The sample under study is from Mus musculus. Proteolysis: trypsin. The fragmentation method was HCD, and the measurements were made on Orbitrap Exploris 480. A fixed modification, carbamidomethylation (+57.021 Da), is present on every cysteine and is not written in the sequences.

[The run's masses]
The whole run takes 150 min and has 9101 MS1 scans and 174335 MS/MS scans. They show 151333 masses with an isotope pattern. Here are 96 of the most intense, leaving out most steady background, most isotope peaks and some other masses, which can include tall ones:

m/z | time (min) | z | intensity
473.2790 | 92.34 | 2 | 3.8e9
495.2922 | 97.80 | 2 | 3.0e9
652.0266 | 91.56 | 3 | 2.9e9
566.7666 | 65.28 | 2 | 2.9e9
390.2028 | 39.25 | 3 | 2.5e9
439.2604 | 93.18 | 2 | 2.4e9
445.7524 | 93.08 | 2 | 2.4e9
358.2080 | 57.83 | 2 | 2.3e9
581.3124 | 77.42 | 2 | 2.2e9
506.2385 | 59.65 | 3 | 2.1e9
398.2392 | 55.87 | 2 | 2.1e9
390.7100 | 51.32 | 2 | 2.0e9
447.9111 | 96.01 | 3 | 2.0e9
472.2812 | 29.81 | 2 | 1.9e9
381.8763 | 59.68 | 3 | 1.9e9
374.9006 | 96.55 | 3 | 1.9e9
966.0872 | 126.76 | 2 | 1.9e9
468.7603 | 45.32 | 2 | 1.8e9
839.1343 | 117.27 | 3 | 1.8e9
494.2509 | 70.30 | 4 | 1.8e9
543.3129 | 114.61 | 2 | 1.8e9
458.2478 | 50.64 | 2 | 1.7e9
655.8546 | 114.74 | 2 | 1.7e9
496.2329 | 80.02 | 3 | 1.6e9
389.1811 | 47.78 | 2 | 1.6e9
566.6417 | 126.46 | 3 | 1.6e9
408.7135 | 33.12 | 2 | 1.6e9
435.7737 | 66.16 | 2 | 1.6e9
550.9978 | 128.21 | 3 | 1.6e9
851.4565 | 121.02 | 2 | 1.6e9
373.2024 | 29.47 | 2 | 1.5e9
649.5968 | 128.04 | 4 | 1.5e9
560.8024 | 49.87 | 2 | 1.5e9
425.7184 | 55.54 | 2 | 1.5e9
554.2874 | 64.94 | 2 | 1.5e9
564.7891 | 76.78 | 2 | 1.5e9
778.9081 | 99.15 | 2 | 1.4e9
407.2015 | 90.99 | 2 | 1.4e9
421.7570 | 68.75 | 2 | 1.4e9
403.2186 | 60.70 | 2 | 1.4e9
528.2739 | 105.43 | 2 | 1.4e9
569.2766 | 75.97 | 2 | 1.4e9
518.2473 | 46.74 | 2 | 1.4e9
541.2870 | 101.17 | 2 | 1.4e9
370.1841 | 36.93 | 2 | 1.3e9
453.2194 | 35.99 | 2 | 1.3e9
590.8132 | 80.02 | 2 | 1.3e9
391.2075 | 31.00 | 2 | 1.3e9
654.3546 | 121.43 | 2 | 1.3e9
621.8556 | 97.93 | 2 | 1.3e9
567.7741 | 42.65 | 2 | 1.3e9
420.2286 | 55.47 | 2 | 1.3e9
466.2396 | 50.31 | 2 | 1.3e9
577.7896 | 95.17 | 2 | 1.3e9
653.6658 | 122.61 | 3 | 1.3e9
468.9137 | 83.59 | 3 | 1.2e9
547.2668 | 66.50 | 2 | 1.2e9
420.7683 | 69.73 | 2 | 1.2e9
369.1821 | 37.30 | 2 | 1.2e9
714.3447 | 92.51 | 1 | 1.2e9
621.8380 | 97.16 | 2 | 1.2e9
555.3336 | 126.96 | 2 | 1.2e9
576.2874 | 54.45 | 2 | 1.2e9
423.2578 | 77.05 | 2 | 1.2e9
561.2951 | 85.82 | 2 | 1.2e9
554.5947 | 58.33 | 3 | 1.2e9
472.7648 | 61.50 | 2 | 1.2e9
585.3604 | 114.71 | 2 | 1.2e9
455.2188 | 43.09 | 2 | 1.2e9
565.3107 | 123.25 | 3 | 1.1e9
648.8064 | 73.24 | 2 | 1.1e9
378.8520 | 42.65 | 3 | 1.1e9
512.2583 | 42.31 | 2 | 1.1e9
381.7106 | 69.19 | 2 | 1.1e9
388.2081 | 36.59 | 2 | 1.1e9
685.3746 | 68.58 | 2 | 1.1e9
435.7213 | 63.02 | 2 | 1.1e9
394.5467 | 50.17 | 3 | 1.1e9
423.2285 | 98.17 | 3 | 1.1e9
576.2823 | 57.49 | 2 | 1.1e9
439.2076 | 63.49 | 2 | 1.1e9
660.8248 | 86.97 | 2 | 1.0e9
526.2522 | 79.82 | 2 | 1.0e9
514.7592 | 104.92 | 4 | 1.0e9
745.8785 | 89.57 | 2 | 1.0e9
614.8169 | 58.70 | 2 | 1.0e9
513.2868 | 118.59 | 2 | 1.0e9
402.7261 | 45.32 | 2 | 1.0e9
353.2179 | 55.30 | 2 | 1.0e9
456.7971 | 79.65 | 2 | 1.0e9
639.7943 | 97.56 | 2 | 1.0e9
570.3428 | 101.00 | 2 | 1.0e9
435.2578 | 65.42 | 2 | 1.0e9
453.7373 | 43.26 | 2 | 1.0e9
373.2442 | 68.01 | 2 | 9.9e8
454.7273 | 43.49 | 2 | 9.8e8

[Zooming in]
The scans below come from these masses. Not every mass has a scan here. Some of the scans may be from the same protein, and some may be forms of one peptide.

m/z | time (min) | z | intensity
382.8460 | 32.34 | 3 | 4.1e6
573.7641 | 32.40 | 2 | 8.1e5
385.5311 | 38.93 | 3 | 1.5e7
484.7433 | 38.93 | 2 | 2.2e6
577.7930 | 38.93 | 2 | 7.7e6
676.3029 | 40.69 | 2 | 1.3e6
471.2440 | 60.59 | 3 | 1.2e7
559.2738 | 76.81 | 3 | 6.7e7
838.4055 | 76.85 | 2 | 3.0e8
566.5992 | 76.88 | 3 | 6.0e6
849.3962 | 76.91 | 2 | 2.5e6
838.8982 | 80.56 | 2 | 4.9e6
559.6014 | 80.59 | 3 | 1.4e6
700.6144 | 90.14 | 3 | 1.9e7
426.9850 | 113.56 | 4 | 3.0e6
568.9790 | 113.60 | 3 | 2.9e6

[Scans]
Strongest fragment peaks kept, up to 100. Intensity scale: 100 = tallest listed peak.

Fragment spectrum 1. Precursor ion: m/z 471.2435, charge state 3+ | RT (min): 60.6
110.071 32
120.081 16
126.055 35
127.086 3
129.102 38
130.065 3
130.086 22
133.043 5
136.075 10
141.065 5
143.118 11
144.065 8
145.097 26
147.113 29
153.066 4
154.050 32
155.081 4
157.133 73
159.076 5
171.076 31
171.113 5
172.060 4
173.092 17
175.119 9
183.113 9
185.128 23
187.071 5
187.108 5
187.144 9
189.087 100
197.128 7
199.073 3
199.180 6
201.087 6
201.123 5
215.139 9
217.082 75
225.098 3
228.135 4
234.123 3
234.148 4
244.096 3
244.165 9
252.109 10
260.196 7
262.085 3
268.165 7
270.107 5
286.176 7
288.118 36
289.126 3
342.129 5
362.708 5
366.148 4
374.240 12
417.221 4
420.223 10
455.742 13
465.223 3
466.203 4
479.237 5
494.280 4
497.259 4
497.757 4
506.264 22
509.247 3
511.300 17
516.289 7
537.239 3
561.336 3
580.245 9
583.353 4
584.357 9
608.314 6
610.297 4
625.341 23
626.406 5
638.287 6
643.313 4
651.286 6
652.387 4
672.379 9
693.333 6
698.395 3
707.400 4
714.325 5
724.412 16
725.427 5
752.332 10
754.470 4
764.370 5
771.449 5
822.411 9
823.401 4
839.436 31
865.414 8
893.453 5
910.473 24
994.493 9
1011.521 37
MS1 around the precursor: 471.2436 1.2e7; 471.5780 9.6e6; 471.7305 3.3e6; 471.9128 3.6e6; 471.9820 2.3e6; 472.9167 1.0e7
Peak labels:
| m/z | ion |
|---|---|
| 147.113 | y1 |
| 260.196 | y2 |
| 374.240 | y3 |
| 511.300 | y4 |
| 625.341 | y5 |
| 724.412 | y6 |
| 362.708 | y6^2 |
| 839.436 | y7 |
| 420.223 | y7^2 |
| 910.473 | y8 |
| 455.742 | y8^2 |
| 1011.521 | y9 |
| 506.264 | y9^2 |
| 217.082 | b2 |
| 288.118 | b3 |
| 129.102 | y1-H2O |
| 130.086 | y1-NH3 |
| 608.314 | y5-NH3 |
| 822.411 | y7-NH3 |
| 893.453 | y8-NH3 |
| 994.493 | y9-NH3 |
| 497.259 | y9-H2O^2 |
| 199.073 | b2-H2O |
| 270.107 | b3-H2O |
| 189.087 | a2 |
| 145.097 | TA-CO internal |
| 155.081 | TA-H2O internal |
| 157.133 | AI-CO internal |
| 159.076 | AD-CO internal |
| 173.092 | TA internal |
| 185.128 | AI internal |
| 187.071 | AD internal |
| 187.144 | IT-CO internal |
| 197.128 | IT-H2O internal |
| 201.087 | EA internal |
| 215.139 | IT internal |
| 228.135 | NL internal |
| 252.109 | NH internal |
| 268.165 | AIT-H2O internal |
| 286.176 | AIT internal |
| 465.223 | VNHN internal |
| 466.203 | DVNH internal |
| 479.237 | NHNL internal |
| 110.071 | imm H |
| 497.757 | y9-H2O^2 13C |
Possible identities:
#1 SEAITADVNHNLK [0.99]
Protein: UDP-N-acetylhexosamine pyrophosphorylase (Uap1, Q91YN5)

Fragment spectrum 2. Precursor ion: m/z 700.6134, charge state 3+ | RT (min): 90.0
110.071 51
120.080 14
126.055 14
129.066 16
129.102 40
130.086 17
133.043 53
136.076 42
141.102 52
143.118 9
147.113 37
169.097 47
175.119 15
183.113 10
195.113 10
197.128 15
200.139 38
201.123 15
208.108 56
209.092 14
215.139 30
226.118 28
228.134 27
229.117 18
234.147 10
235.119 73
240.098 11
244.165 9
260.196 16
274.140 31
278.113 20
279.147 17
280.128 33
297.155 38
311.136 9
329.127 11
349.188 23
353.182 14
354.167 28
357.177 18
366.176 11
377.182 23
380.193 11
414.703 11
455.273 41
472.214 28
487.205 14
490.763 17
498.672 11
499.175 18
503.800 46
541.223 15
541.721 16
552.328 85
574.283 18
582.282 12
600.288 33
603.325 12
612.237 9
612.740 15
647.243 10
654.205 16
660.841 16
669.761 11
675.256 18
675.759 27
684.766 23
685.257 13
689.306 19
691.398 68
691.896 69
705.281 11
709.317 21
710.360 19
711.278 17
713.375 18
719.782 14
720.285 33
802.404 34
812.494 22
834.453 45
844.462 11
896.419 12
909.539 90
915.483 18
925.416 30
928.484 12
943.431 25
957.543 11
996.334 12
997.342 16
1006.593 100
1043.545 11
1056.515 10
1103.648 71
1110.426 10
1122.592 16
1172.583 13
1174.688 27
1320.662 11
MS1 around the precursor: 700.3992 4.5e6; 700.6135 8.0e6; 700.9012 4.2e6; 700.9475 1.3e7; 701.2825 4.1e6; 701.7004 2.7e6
Peak labels:
| m/z | ion |
|---|---|
| 274.140 | y3 |
| 235.119 | b2 |
| 487.205 | b4 |
| 600.288 | b5 |
| 713.375 | b6 |
| 414.703 | b7^2 |
| 996.334 | b8 |
| 498.672 | b8^2 |
| 612.237 | b10^2 |
| 719.782 | b13^2 |
| 354.167 | b3-H2O |
| 582.282 | b5-H2O |
| 647.243 | b11-NH3^2 |
| 675.256 | b12-H2O^2 |
| 110.071 | imm H |
| 133.043 | imm C(cam) |
| 675.759 | b12-H2O^2 13C |
Possible identities:
#1 HPHDIIDDINSGAVECPAS + an iron(III) ion in place of three protons (+52.911 Da) (site open) [0.75]
#2 another sequence or form [0.25]
Protein: Large ribosomal subunit protein uL11 (Rpl12, P35979), if the peptide is right

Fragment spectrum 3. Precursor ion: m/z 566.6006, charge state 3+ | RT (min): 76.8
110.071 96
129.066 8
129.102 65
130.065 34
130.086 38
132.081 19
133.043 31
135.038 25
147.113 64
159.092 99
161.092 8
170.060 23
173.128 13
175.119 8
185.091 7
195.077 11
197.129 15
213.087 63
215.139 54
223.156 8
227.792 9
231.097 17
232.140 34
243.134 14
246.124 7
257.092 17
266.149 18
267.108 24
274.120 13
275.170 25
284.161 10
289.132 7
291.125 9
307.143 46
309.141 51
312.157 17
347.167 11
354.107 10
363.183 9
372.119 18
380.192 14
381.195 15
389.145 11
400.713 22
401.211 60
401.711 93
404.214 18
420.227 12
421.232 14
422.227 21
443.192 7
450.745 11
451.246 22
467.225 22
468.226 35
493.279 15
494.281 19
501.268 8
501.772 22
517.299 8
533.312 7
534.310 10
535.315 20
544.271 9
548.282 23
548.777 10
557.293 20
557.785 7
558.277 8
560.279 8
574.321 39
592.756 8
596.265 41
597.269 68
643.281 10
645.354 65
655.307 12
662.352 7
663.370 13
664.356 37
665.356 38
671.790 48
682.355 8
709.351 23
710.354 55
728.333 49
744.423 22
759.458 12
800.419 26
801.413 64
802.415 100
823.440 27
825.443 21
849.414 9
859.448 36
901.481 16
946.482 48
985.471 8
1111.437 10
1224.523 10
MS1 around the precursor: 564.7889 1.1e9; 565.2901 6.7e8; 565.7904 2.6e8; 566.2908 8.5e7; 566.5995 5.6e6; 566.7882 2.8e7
Peak labels: no assignments
Possible identities: no confident match

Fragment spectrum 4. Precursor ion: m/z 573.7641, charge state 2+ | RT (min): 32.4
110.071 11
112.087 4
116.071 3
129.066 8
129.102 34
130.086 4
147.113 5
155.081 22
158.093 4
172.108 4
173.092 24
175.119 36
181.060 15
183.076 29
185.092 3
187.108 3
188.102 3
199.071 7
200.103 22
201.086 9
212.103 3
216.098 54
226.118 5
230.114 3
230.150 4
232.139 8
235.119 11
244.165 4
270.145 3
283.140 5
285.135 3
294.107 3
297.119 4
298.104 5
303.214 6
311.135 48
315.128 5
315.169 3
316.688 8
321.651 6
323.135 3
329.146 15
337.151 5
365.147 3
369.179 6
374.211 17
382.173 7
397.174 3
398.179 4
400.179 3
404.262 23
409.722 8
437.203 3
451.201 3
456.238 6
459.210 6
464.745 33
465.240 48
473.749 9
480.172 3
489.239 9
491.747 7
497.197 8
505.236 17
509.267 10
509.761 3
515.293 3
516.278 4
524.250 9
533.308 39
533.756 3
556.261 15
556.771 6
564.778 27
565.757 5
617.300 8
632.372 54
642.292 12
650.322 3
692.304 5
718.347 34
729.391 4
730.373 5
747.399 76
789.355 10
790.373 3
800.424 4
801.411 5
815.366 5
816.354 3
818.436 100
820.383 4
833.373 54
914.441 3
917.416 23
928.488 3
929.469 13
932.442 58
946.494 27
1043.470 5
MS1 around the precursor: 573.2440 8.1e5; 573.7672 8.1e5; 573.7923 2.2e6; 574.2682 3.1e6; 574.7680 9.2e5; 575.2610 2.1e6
Peak labels:
| m/z | ion |
|---|---|
| 175.119 | y1 |
| 232.139 | y2 |
| 789.355 | y7 |
| 917.416 | y8 |
| 459.210 | y8^2 |
| 230.114 | b2 |
| 505.236 | b4 |
| 642.292 | b5 |
| 321.651 | b5^2 |
| 158.093 | y1-NH3 |
| 212.103 | b2-H2O |
| 110.071 | imm H |
| 112.087 | imm R-NH3 |
Possible identities:
#1 QTQFHGSEGR [0.50]
#2 another sequence or form [0.50]
Protein: Elongator complex protein 1 (Elp1, Q7TT37), if the peptide is right

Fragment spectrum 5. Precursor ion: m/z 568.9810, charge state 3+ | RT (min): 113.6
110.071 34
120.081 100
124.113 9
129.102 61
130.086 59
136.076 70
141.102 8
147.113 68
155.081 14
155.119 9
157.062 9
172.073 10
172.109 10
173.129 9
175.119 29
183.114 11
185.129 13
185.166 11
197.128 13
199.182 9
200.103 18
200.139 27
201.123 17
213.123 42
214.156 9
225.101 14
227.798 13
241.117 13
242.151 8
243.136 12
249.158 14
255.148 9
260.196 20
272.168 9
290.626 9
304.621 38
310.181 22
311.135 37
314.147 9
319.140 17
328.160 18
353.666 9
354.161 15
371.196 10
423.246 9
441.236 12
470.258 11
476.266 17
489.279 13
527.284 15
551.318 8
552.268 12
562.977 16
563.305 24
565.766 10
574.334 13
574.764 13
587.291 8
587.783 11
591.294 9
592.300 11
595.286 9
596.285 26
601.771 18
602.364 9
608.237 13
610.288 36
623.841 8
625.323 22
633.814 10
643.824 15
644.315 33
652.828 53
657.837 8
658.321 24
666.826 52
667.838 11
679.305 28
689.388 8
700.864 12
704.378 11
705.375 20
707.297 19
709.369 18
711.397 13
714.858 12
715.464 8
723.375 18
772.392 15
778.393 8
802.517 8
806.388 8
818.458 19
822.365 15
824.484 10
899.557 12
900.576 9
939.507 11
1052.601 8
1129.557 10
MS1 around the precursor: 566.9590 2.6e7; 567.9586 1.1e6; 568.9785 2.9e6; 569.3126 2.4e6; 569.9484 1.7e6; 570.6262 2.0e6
Peak labels:
| m/z | ion |
|---|---|
| 147.113 | y1 |
| 260.196 | y2 |
| 715.464 | y7 |
| 802.517 | y8 |
| 899.557 | y9 |
| 689.388 | y13^2 |
| 200.103 | b2 |
| 328.160 | b3 |
| 608.237 | b5 |
| 806.388 | b7 |
| 129.102 | y1-H2O |
| 130.086 | y1-NH3 |
| 623.841 | y12-H2O^2 |
| 311.135 | b3-NH3 |
| 172.109 | a2 |
| 562.977 | p-H2O^3 |
| 563.305 | p-NH3^3 |
Possible identities:
#1 QAQIEVVPSASALIIK, carrying a potassium ion in place of a proton (+37.956 Da) at an undetermined site [0.90]
Protein: Large ribosomal subunit protein uL11 (Rpl12, P35979)

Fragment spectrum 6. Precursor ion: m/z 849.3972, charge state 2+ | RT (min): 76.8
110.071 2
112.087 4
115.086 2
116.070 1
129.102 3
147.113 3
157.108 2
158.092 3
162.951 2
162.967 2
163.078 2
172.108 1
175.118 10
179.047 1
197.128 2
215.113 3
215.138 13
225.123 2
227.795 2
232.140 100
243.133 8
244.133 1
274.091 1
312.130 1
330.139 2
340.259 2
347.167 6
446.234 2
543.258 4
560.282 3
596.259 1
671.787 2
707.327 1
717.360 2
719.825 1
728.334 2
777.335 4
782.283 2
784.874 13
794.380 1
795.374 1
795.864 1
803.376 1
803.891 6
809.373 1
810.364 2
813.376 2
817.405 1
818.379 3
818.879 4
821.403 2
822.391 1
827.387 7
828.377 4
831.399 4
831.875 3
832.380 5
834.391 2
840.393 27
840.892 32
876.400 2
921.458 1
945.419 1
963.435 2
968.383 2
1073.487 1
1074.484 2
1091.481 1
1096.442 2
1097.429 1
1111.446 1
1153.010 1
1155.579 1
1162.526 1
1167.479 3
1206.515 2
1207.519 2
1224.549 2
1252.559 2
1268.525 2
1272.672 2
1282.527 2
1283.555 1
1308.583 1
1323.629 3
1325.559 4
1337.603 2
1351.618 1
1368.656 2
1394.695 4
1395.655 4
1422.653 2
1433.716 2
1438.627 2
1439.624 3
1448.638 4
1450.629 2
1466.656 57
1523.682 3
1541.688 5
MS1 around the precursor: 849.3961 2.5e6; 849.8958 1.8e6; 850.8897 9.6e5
Peak labels: no assignments
Possible identities: no confident match

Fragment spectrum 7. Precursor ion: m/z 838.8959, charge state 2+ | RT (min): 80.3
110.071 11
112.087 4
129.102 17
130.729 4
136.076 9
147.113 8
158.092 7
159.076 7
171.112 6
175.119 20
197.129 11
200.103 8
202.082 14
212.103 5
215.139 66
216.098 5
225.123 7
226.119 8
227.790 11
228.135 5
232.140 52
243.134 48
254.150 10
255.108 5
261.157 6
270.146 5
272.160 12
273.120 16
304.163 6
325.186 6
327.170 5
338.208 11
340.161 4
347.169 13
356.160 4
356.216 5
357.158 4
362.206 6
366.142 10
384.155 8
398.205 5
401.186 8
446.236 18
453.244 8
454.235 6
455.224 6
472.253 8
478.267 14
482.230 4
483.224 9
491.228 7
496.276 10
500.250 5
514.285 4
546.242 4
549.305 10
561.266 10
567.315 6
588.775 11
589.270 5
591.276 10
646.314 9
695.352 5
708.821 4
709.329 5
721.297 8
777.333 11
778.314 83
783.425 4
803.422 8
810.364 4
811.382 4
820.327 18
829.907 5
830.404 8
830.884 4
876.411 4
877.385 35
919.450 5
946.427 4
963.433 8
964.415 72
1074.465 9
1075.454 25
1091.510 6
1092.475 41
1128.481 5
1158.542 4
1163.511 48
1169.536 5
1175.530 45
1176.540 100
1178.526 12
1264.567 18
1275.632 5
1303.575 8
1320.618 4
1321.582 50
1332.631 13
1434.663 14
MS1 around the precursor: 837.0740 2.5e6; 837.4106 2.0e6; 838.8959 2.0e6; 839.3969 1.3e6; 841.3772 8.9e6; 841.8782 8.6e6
Peak labels:
| m/z | ion |
|---|---|
| 175.119 | y1 |
| 232.140 | y2 |
| 347.169 | y3 |
| 446.236 | y4 |
| 561.266 | y5 |
| 721.297 | y6 |
| 778.314 | y7 |
| 877.385 | y8 |
| 964.415 | y9 |
| 1092.475 | y10 |
| 1163.511 | y11 |
| 1264.567 | y12 |
| 1321.582 | y13 |
| 1434.663 | y14 |
| 243.134 | b2 |
| 356.216 | b3 |
| 514.285 | b5 |
| 158.092 | y1-NH3 |
| 1074.465 | y10-H2O |
| 1075.454 | y10-NH3 |
| 1303.575 | y13-H2O |
| 709.329 | y14-NH3^2 |
| 225.123 | b2-H2O |
| 338.208 | b3-H2O |
| 496.276 | b5-H2O |
| 567.315 | b6-H2O |
| 215.139 | a2 |
| 159.076 | GT internal |
| 171.112 | LG internal |
| 200.103 | AQ internal |
| 216.098 | QS internal |
| 254.150 | LGT-H2O internal |
| 272.160 | LGT internal |
| 112.087 | imm R-NH3 |
Possible identities:
#1 EILGTAQSVGCN[Deamidated]VDGR [0.99]
Protein: Large ribosomal subunit protein uL11 (Rpl12, P35979)

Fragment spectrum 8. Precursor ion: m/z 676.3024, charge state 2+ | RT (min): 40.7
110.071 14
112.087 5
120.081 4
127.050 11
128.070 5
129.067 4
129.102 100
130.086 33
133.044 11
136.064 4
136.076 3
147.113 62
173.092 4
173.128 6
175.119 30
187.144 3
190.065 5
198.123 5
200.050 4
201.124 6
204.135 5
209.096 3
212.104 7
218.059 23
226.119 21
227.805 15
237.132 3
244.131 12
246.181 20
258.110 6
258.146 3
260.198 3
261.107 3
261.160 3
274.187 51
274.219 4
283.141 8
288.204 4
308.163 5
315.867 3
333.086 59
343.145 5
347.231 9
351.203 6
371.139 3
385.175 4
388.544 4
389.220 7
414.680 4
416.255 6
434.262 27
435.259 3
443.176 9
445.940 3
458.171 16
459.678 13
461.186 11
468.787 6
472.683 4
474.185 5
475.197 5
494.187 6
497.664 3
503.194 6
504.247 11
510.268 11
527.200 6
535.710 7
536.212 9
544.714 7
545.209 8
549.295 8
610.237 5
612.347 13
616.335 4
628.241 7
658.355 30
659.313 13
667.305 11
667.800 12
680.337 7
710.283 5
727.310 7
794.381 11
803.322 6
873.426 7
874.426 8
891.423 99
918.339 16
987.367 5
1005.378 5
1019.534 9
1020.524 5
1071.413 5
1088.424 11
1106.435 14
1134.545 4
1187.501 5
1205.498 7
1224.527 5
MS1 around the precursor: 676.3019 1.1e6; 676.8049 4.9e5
Peak labels:
| m/z | ion |
|---|---|
| 147.113 | y1 |
| 246.181 | y2 |
| 347.231 | y3 |
| 434.262 | y4 |
| 549.295 | y5 |
| 680.337 | y6 |
| 794.381 | y7 |
| 891.423 | y8 |
| 1019.534 | y9 |
| 510.268 | y9^2 |
| 1134.545 | y10 |
| 218.059 | b2 |
| 333.086 | b3 |
| 461.186 | b4 |
| 803.322 | b7 |
| 918.339 | b8 |
| 459.678 | b8^2 |
| 1005.378 | b9 |
| 503.194 | b9^2 |
| 1106.435 | b10 |
| 1205.498 | b11 |
| 129.102 | y1-H2O |
| 130.086 | y1-NH3 |
| 416.255 | y4-H2O |
| 873.426 | y8-H2O |
| 200.050 | b2-H2O |
| 443.176 | b4-H2O |
| 987.367 | b9-H2O |
| 494.187 | b9-H2O^2 |
| 1088.424 | b10-H2O |
| 544.714 | b10-H2O^2 |
| 545.209 | b10-NH3^2 |
| 1187.501 | b11-H2O |
| 133.044 | a1 |
| 190.065 | a2 |
| 667.305 | p-H2O^2 |
| 667.800 | p-NH3^2 |
| 173.128 | TV-CO internal |
| 201.124 | TV internal |
| 212.104 | PN internal |
| 244.131 | DK internal |
| 343.145 | PNM internal |
| 458.171 | PNMD internal |
Possible identities:
#1 CGDKPNMDSTVK [0.99]
Protein: Elongator complex protein 1 (Elp1, Q7TT37)

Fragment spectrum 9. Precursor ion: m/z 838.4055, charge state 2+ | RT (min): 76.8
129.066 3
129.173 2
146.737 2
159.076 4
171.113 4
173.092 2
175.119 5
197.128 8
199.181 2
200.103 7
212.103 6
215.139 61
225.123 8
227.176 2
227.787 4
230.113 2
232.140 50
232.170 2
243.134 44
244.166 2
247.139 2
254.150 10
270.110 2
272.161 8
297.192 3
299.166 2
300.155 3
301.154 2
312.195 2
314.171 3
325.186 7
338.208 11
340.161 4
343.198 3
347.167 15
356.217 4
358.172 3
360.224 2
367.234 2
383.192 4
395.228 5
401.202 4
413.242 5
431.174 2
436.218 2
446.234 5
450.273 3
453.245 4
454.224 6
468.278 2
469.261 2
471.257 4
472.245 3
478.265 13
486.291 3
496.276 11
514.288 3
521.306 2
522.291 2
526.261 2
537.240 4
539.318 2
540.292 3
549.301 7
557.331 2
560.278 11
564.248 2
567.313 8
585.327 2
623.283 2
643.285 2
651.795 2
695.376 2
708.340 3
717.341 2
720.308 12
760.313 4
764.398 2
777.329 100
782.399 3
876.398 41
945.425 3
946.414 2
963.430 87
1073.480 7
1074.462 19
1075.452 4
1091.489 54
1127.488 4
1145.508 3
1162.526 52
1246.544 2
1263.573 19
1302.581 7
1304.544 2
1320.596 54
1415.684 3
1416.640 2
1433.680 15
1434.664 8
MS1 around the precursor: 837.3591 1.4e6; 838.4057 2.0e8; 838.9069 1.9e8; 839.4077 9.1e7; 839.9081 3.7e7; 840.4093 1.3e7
Against scan 7, this peptide measures about 0.98 Da lighter. Shared peaks include that scan's b2, b3, b5, y1, y2, y3 and y4. Shifted by that mass: scan 7's y5 to 560.278, y6 to 720.308, y7 to 777.329, y8 to 876.398, y9 to 963.430.
Peak labels:
| m/z | ion |
|---|---|
| 175.119 | y1 |
| 232.140 | y2 |
| 347.167 | y3 |
| 446.234 | y4 |
| 560.278 | y5 |
| 720.308 | y6 |
| 777.329 | y7 |
| 876.398 | y8 |
| 963.430 | y9 |
| 1091.489 | y10 |
| 1162.526 | y11 |
| 1263.573 | y12 |
| 1320.596 | y13 |
| 1433.680 | y14 |
| 717.341 | y14^2 |
| 243.134 | b2 |
| 356.217 | b3 |
| 413.242 | b4 |
| 514.288 | b5 |
| 585.327 | b6 |
| 945.425 | y9-H2O |
| 1073.480 | y10-H2O |
| 1074.462 | y10-NH3 |
| 537.240 | y10-H2O^2 |
| 1145.508 | y11-NH3 |
| 1246.544 | y12-NH3 |
| 623.283 | y12-H2O^2 |
| 1302.581 | y13-H2O |
| 651.795 | y13-H2O^2 |
| 1416.640 | y14-NH3 |
| 708.340 | y14-H2O^2 |
| 225.123 | b2-H2O |
| 338.208 | b3-H2O |
| 395.228 | b4-H2O |
| 496.276 | b5-H2O |
| 567.313 | b6-H2O |
| 695.376 | b7-H2O |
| 782.399 | b8-H2O |
| 215.139 | a2 |
| 486.291 | a5 |
| 557.331 | a6 |
| 159.076 | GT internal |
| 171.113 | LG internal |
| 173.092 | TA internal |
| 199.181 | IL-CO internal |
| 200.103 | AQ internal |
| 212.103 | GTA-H2O internal |
| 227.176 | IL internal |
| 230.113 | GTA internal |
| 254.150 | LGT-H2O internal |
| 272.161 | LGT internal |
| 343.198 | LGTA internal |
| 358.172 | GTAQ internal |
| 431.174 | VGCN internal |
Possible identities:
#1 EILGTAQSVGCNVDGR [0.99]
Protein: Large ribosomal subunit protein uL11 (Rpl12, P35979)

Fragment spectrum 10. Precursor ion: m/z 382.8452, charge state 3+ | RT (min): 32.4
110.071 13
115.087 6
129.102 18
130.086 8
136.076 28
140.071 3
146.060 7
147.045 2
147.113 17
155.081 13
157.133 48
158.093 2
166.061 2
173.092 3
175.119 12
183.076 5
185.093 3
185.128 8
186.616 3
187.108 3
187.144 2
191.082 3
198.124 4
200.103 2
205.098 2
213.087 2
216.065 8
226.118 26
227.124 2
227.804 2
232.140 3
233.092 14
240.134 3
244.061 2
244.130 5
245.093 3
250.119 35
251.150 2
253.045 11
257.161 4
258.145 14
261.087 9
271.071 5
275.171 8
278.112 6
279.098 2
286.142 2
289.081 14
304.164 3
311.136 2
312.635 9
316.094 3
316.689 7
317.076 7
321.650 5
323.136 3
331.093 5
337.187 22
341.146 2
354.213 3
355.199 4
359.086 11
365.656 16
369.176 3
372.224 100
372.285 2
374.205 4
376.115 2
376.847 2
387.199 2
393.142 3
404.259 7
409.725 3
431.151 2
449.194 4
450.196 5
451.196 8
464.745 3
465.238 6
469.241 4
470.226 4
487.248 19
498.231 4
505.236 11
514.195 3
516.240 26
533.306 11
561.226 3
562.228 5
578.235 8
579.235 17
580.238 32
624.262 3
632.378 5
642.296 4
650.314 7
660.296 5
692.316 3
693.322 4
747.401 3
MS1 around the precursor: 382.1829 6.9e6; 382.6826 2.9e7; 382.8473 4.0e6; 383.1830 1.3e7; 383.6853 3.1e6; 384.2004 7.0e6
Peak labels: no assignments
Possible identities: no peptide assigned

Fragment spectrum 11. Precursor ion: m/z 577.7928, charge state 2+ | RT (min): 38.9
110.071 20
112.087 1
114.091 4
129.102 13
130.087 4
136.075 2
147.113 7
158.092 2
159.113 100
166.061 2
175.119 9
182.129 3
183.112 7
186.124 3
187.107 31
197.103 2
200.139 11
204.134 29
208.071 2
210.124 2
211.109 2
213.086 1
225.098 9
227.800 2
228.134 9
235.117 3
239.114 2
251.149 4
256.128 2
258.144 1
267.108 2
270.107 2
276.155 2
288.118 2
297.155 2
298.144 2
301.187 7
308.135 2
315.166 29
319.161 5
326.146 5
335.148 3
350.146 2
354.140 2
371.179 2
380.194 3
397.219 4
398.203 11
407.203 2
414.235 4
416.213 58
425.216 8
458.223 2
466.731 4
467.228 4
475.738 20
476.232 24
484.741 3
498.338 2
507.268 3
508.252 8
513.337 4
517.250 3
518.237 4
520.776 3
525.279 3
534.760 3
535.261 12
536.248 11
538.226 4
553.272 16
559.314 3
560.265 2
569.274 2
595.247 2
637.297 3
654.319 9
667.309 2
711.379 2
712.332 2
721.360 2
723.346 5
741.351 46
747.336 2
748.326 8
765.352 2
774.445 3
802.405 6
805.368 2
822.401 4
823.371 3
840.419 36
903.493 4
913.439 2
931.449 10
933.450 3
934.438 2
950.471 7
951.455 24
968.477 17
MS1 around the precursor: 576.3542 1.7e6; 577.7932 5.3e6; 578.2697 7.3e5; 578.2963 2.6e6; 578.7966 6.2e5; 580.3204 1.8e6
Peak labels:
| m/z | ion |
|---|---|
| 147.113 | y1 |
| 204.134 | y2 |
| 319.161 | y3 |
| 416.213 | y4 |
| 553.272 | y5 |
| 654.319 | y6 |
| 741.351 | y7 |
| 371.179 | y7^2 |
| 840.419 | y8 |
| 968.477 | y9 |
| 484.741 | y9^2 |
| 187.107 | b2 |
| 315.166 | b3 |
| 414.235 | b4 |
| 951.455 | b9 |
| 476.232 | b9^2 |
| 129.102 | y1-H2O |
| 130.087 | y1-NH3 |
| 186.124 | y2-H2O |
| 398.203 | y4-H2O |
| 535.261 | y5-H2O |
| 536.248 | y5-NH3 |
| 637.297 | y6-NH3 |
| 723.346 | y7-H2O |
| 822.401 | y8-H2O |
| 950.471 | y9-H2O |
| 475.738 | y9-H2O^2 |
| 297.155 | b3-H2O |
| 721.360 | b7-H2O |
| 933.450 | b9-H2O |
| 467.228 | b9-H2O^2 |
| 159.113 | a2 |
| 569.274 | p-NH3^2 |
| 200.139 | VQ-CO internal |
| 213.086 | PD internal |
| 228.134 | VQ internal |
| 235.117 | HP internal |
| 239.114 | TH internal |
| 270.107 | PDG internal |
| 308.135 | STH-H2O internal |
| 326.146 | STH internal |
| 350.146 | HPD internal |
| 425.216 | VSTH internal |
| 110.071 | imm H |
Possible identities:
#1 SVQVSTHPDGK [0.99]
Protein: Elongator complex protein 1 (Elp1, Q7TT37)

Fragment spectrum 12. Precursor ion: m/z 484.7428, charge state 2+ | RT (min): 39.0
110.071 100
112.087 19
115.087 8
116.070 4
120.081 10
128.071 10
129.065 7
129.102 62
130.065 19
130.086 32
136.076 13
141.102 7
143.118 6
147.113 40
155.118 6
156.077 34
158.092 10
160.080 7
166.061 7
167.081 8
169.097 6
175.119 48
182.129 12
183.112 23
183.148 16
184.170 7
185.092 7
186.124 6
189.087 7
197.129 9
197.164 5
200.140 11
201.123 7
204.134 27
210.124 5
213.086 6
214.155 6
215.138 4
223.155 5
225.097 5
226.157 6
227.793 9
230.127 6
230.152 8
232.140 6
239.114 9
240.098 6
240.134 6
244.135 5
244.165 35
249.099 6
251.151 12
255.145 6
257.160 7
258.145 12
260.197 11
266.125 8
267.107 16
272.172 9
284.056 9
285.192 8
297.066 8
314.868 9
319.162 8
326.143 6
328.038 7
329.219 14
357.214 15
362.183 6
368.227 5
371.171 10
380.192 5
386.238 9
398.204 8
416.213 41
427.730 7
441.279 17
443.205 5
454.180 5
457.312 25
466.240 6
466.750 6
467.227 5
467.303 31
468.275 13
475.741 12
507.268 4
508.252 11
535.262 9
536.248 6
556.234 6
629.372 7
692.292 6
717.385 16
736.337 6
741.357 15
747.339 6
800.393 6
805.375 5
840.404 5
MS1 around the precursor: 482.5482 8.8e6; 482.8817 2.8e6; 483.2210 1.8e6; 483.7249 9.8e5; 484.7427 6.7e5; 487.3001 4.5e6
Against scan 11, this peptide measures about 186.10 Da lighter. The two peak together, so the shorter may have broken off the longer in the ion source. Recurring here: that scan's y1, y2, y3 and y7.
Peak labels:
| m/z | ion |
|---|---|
| 147.113 | y1 |
| 204.134 | y2 |
| 319.162 | y3 |
| 741.357 | y7 |
| 416.213 | b4 |
| 129.102 | y1-H2O |
| 130.086 | y1-NH3 |
| 186.124 | y2-H2O |
| 210.124 | b2-H2O |
| 398.204 | b4-H2O |
| 535.262 | b5-H2O |
| 536.248 | b5-NH3 |
| 747.339 | b7-H2O |
| 200.140 | a2 |
| 475.741 | p-H2O^2 |
| 110.071 | imm H |
Possible identities:
#1 QVSTHPDGK [0.99]
Protein: Elongator complex protein 1 (Elp1, Q7TT37)

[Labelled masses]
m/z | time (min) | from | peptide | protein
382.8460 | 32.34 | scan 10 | unlabelled | -
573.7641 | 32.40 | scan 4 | QTQFHGSEGR (only a guess) | Elp1, if the peptide is right
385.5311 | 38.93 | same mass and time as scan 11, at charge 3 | SVQVSTHPDGK | Elp1
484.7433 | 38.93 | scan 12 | QVSTHPDGK | Elp1
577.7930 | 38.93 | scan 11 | SVQVSTHPDGK | Elp1
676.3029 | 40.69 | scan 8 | CGDKPNMDSTVK | Elp1
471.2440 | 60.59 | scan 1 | SEAITADVNHNLK | Uap1
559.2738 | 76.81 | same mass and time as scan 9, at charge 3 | EILGTAQSVGCNVDGR | Rpl12
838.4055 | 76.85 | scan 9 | EILGTAQSVGCNVDGR | Rpl12
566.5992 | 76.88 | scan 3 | unlabelled | -
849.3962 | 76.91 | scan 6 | unlabelled | -
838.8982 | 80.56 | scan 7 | EILGTAQSVGCN[Deamidated]VDGR | Rpl12
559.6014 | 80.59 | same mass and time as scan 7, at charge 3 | EILGTAQSVGCN[Deamidated]VDGR | Rpl12
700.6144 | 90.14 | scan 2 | HPHDIIDDINSGAVECPAS with an iron(III) ion in place of three protons (+52.911 Da); the site is not settled (uncertain) | Rpl12, if the peptide is right
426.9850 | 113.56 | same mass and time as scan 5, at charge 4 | QAQIEVVPSASALIIK + a potassium ion in place of a proton (+37.956 Da) (site open) | Rpl12
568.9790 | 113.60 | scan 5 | QAQIEVVPSASALIIK with a potassium ion in place of a proton (+37.956 Da) (unlocalised) | Rpl12

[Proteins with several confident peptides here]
- Scans 5, 7 and 9: 2 peptides of Large ribosomal subunit protein uL11 (Rpl12, P35979). These scans cover residues 68-83 and 131-146 of its 165 residues. Scan 2 may belong here too.
- Scans 8, 11 and 12: 3 peptides of Elongator complex protein 1 (Elp1, Q7TT37). These scans cover residues 451-462 and 805-815 of its 1333 residues. Scan 4 may belong here too.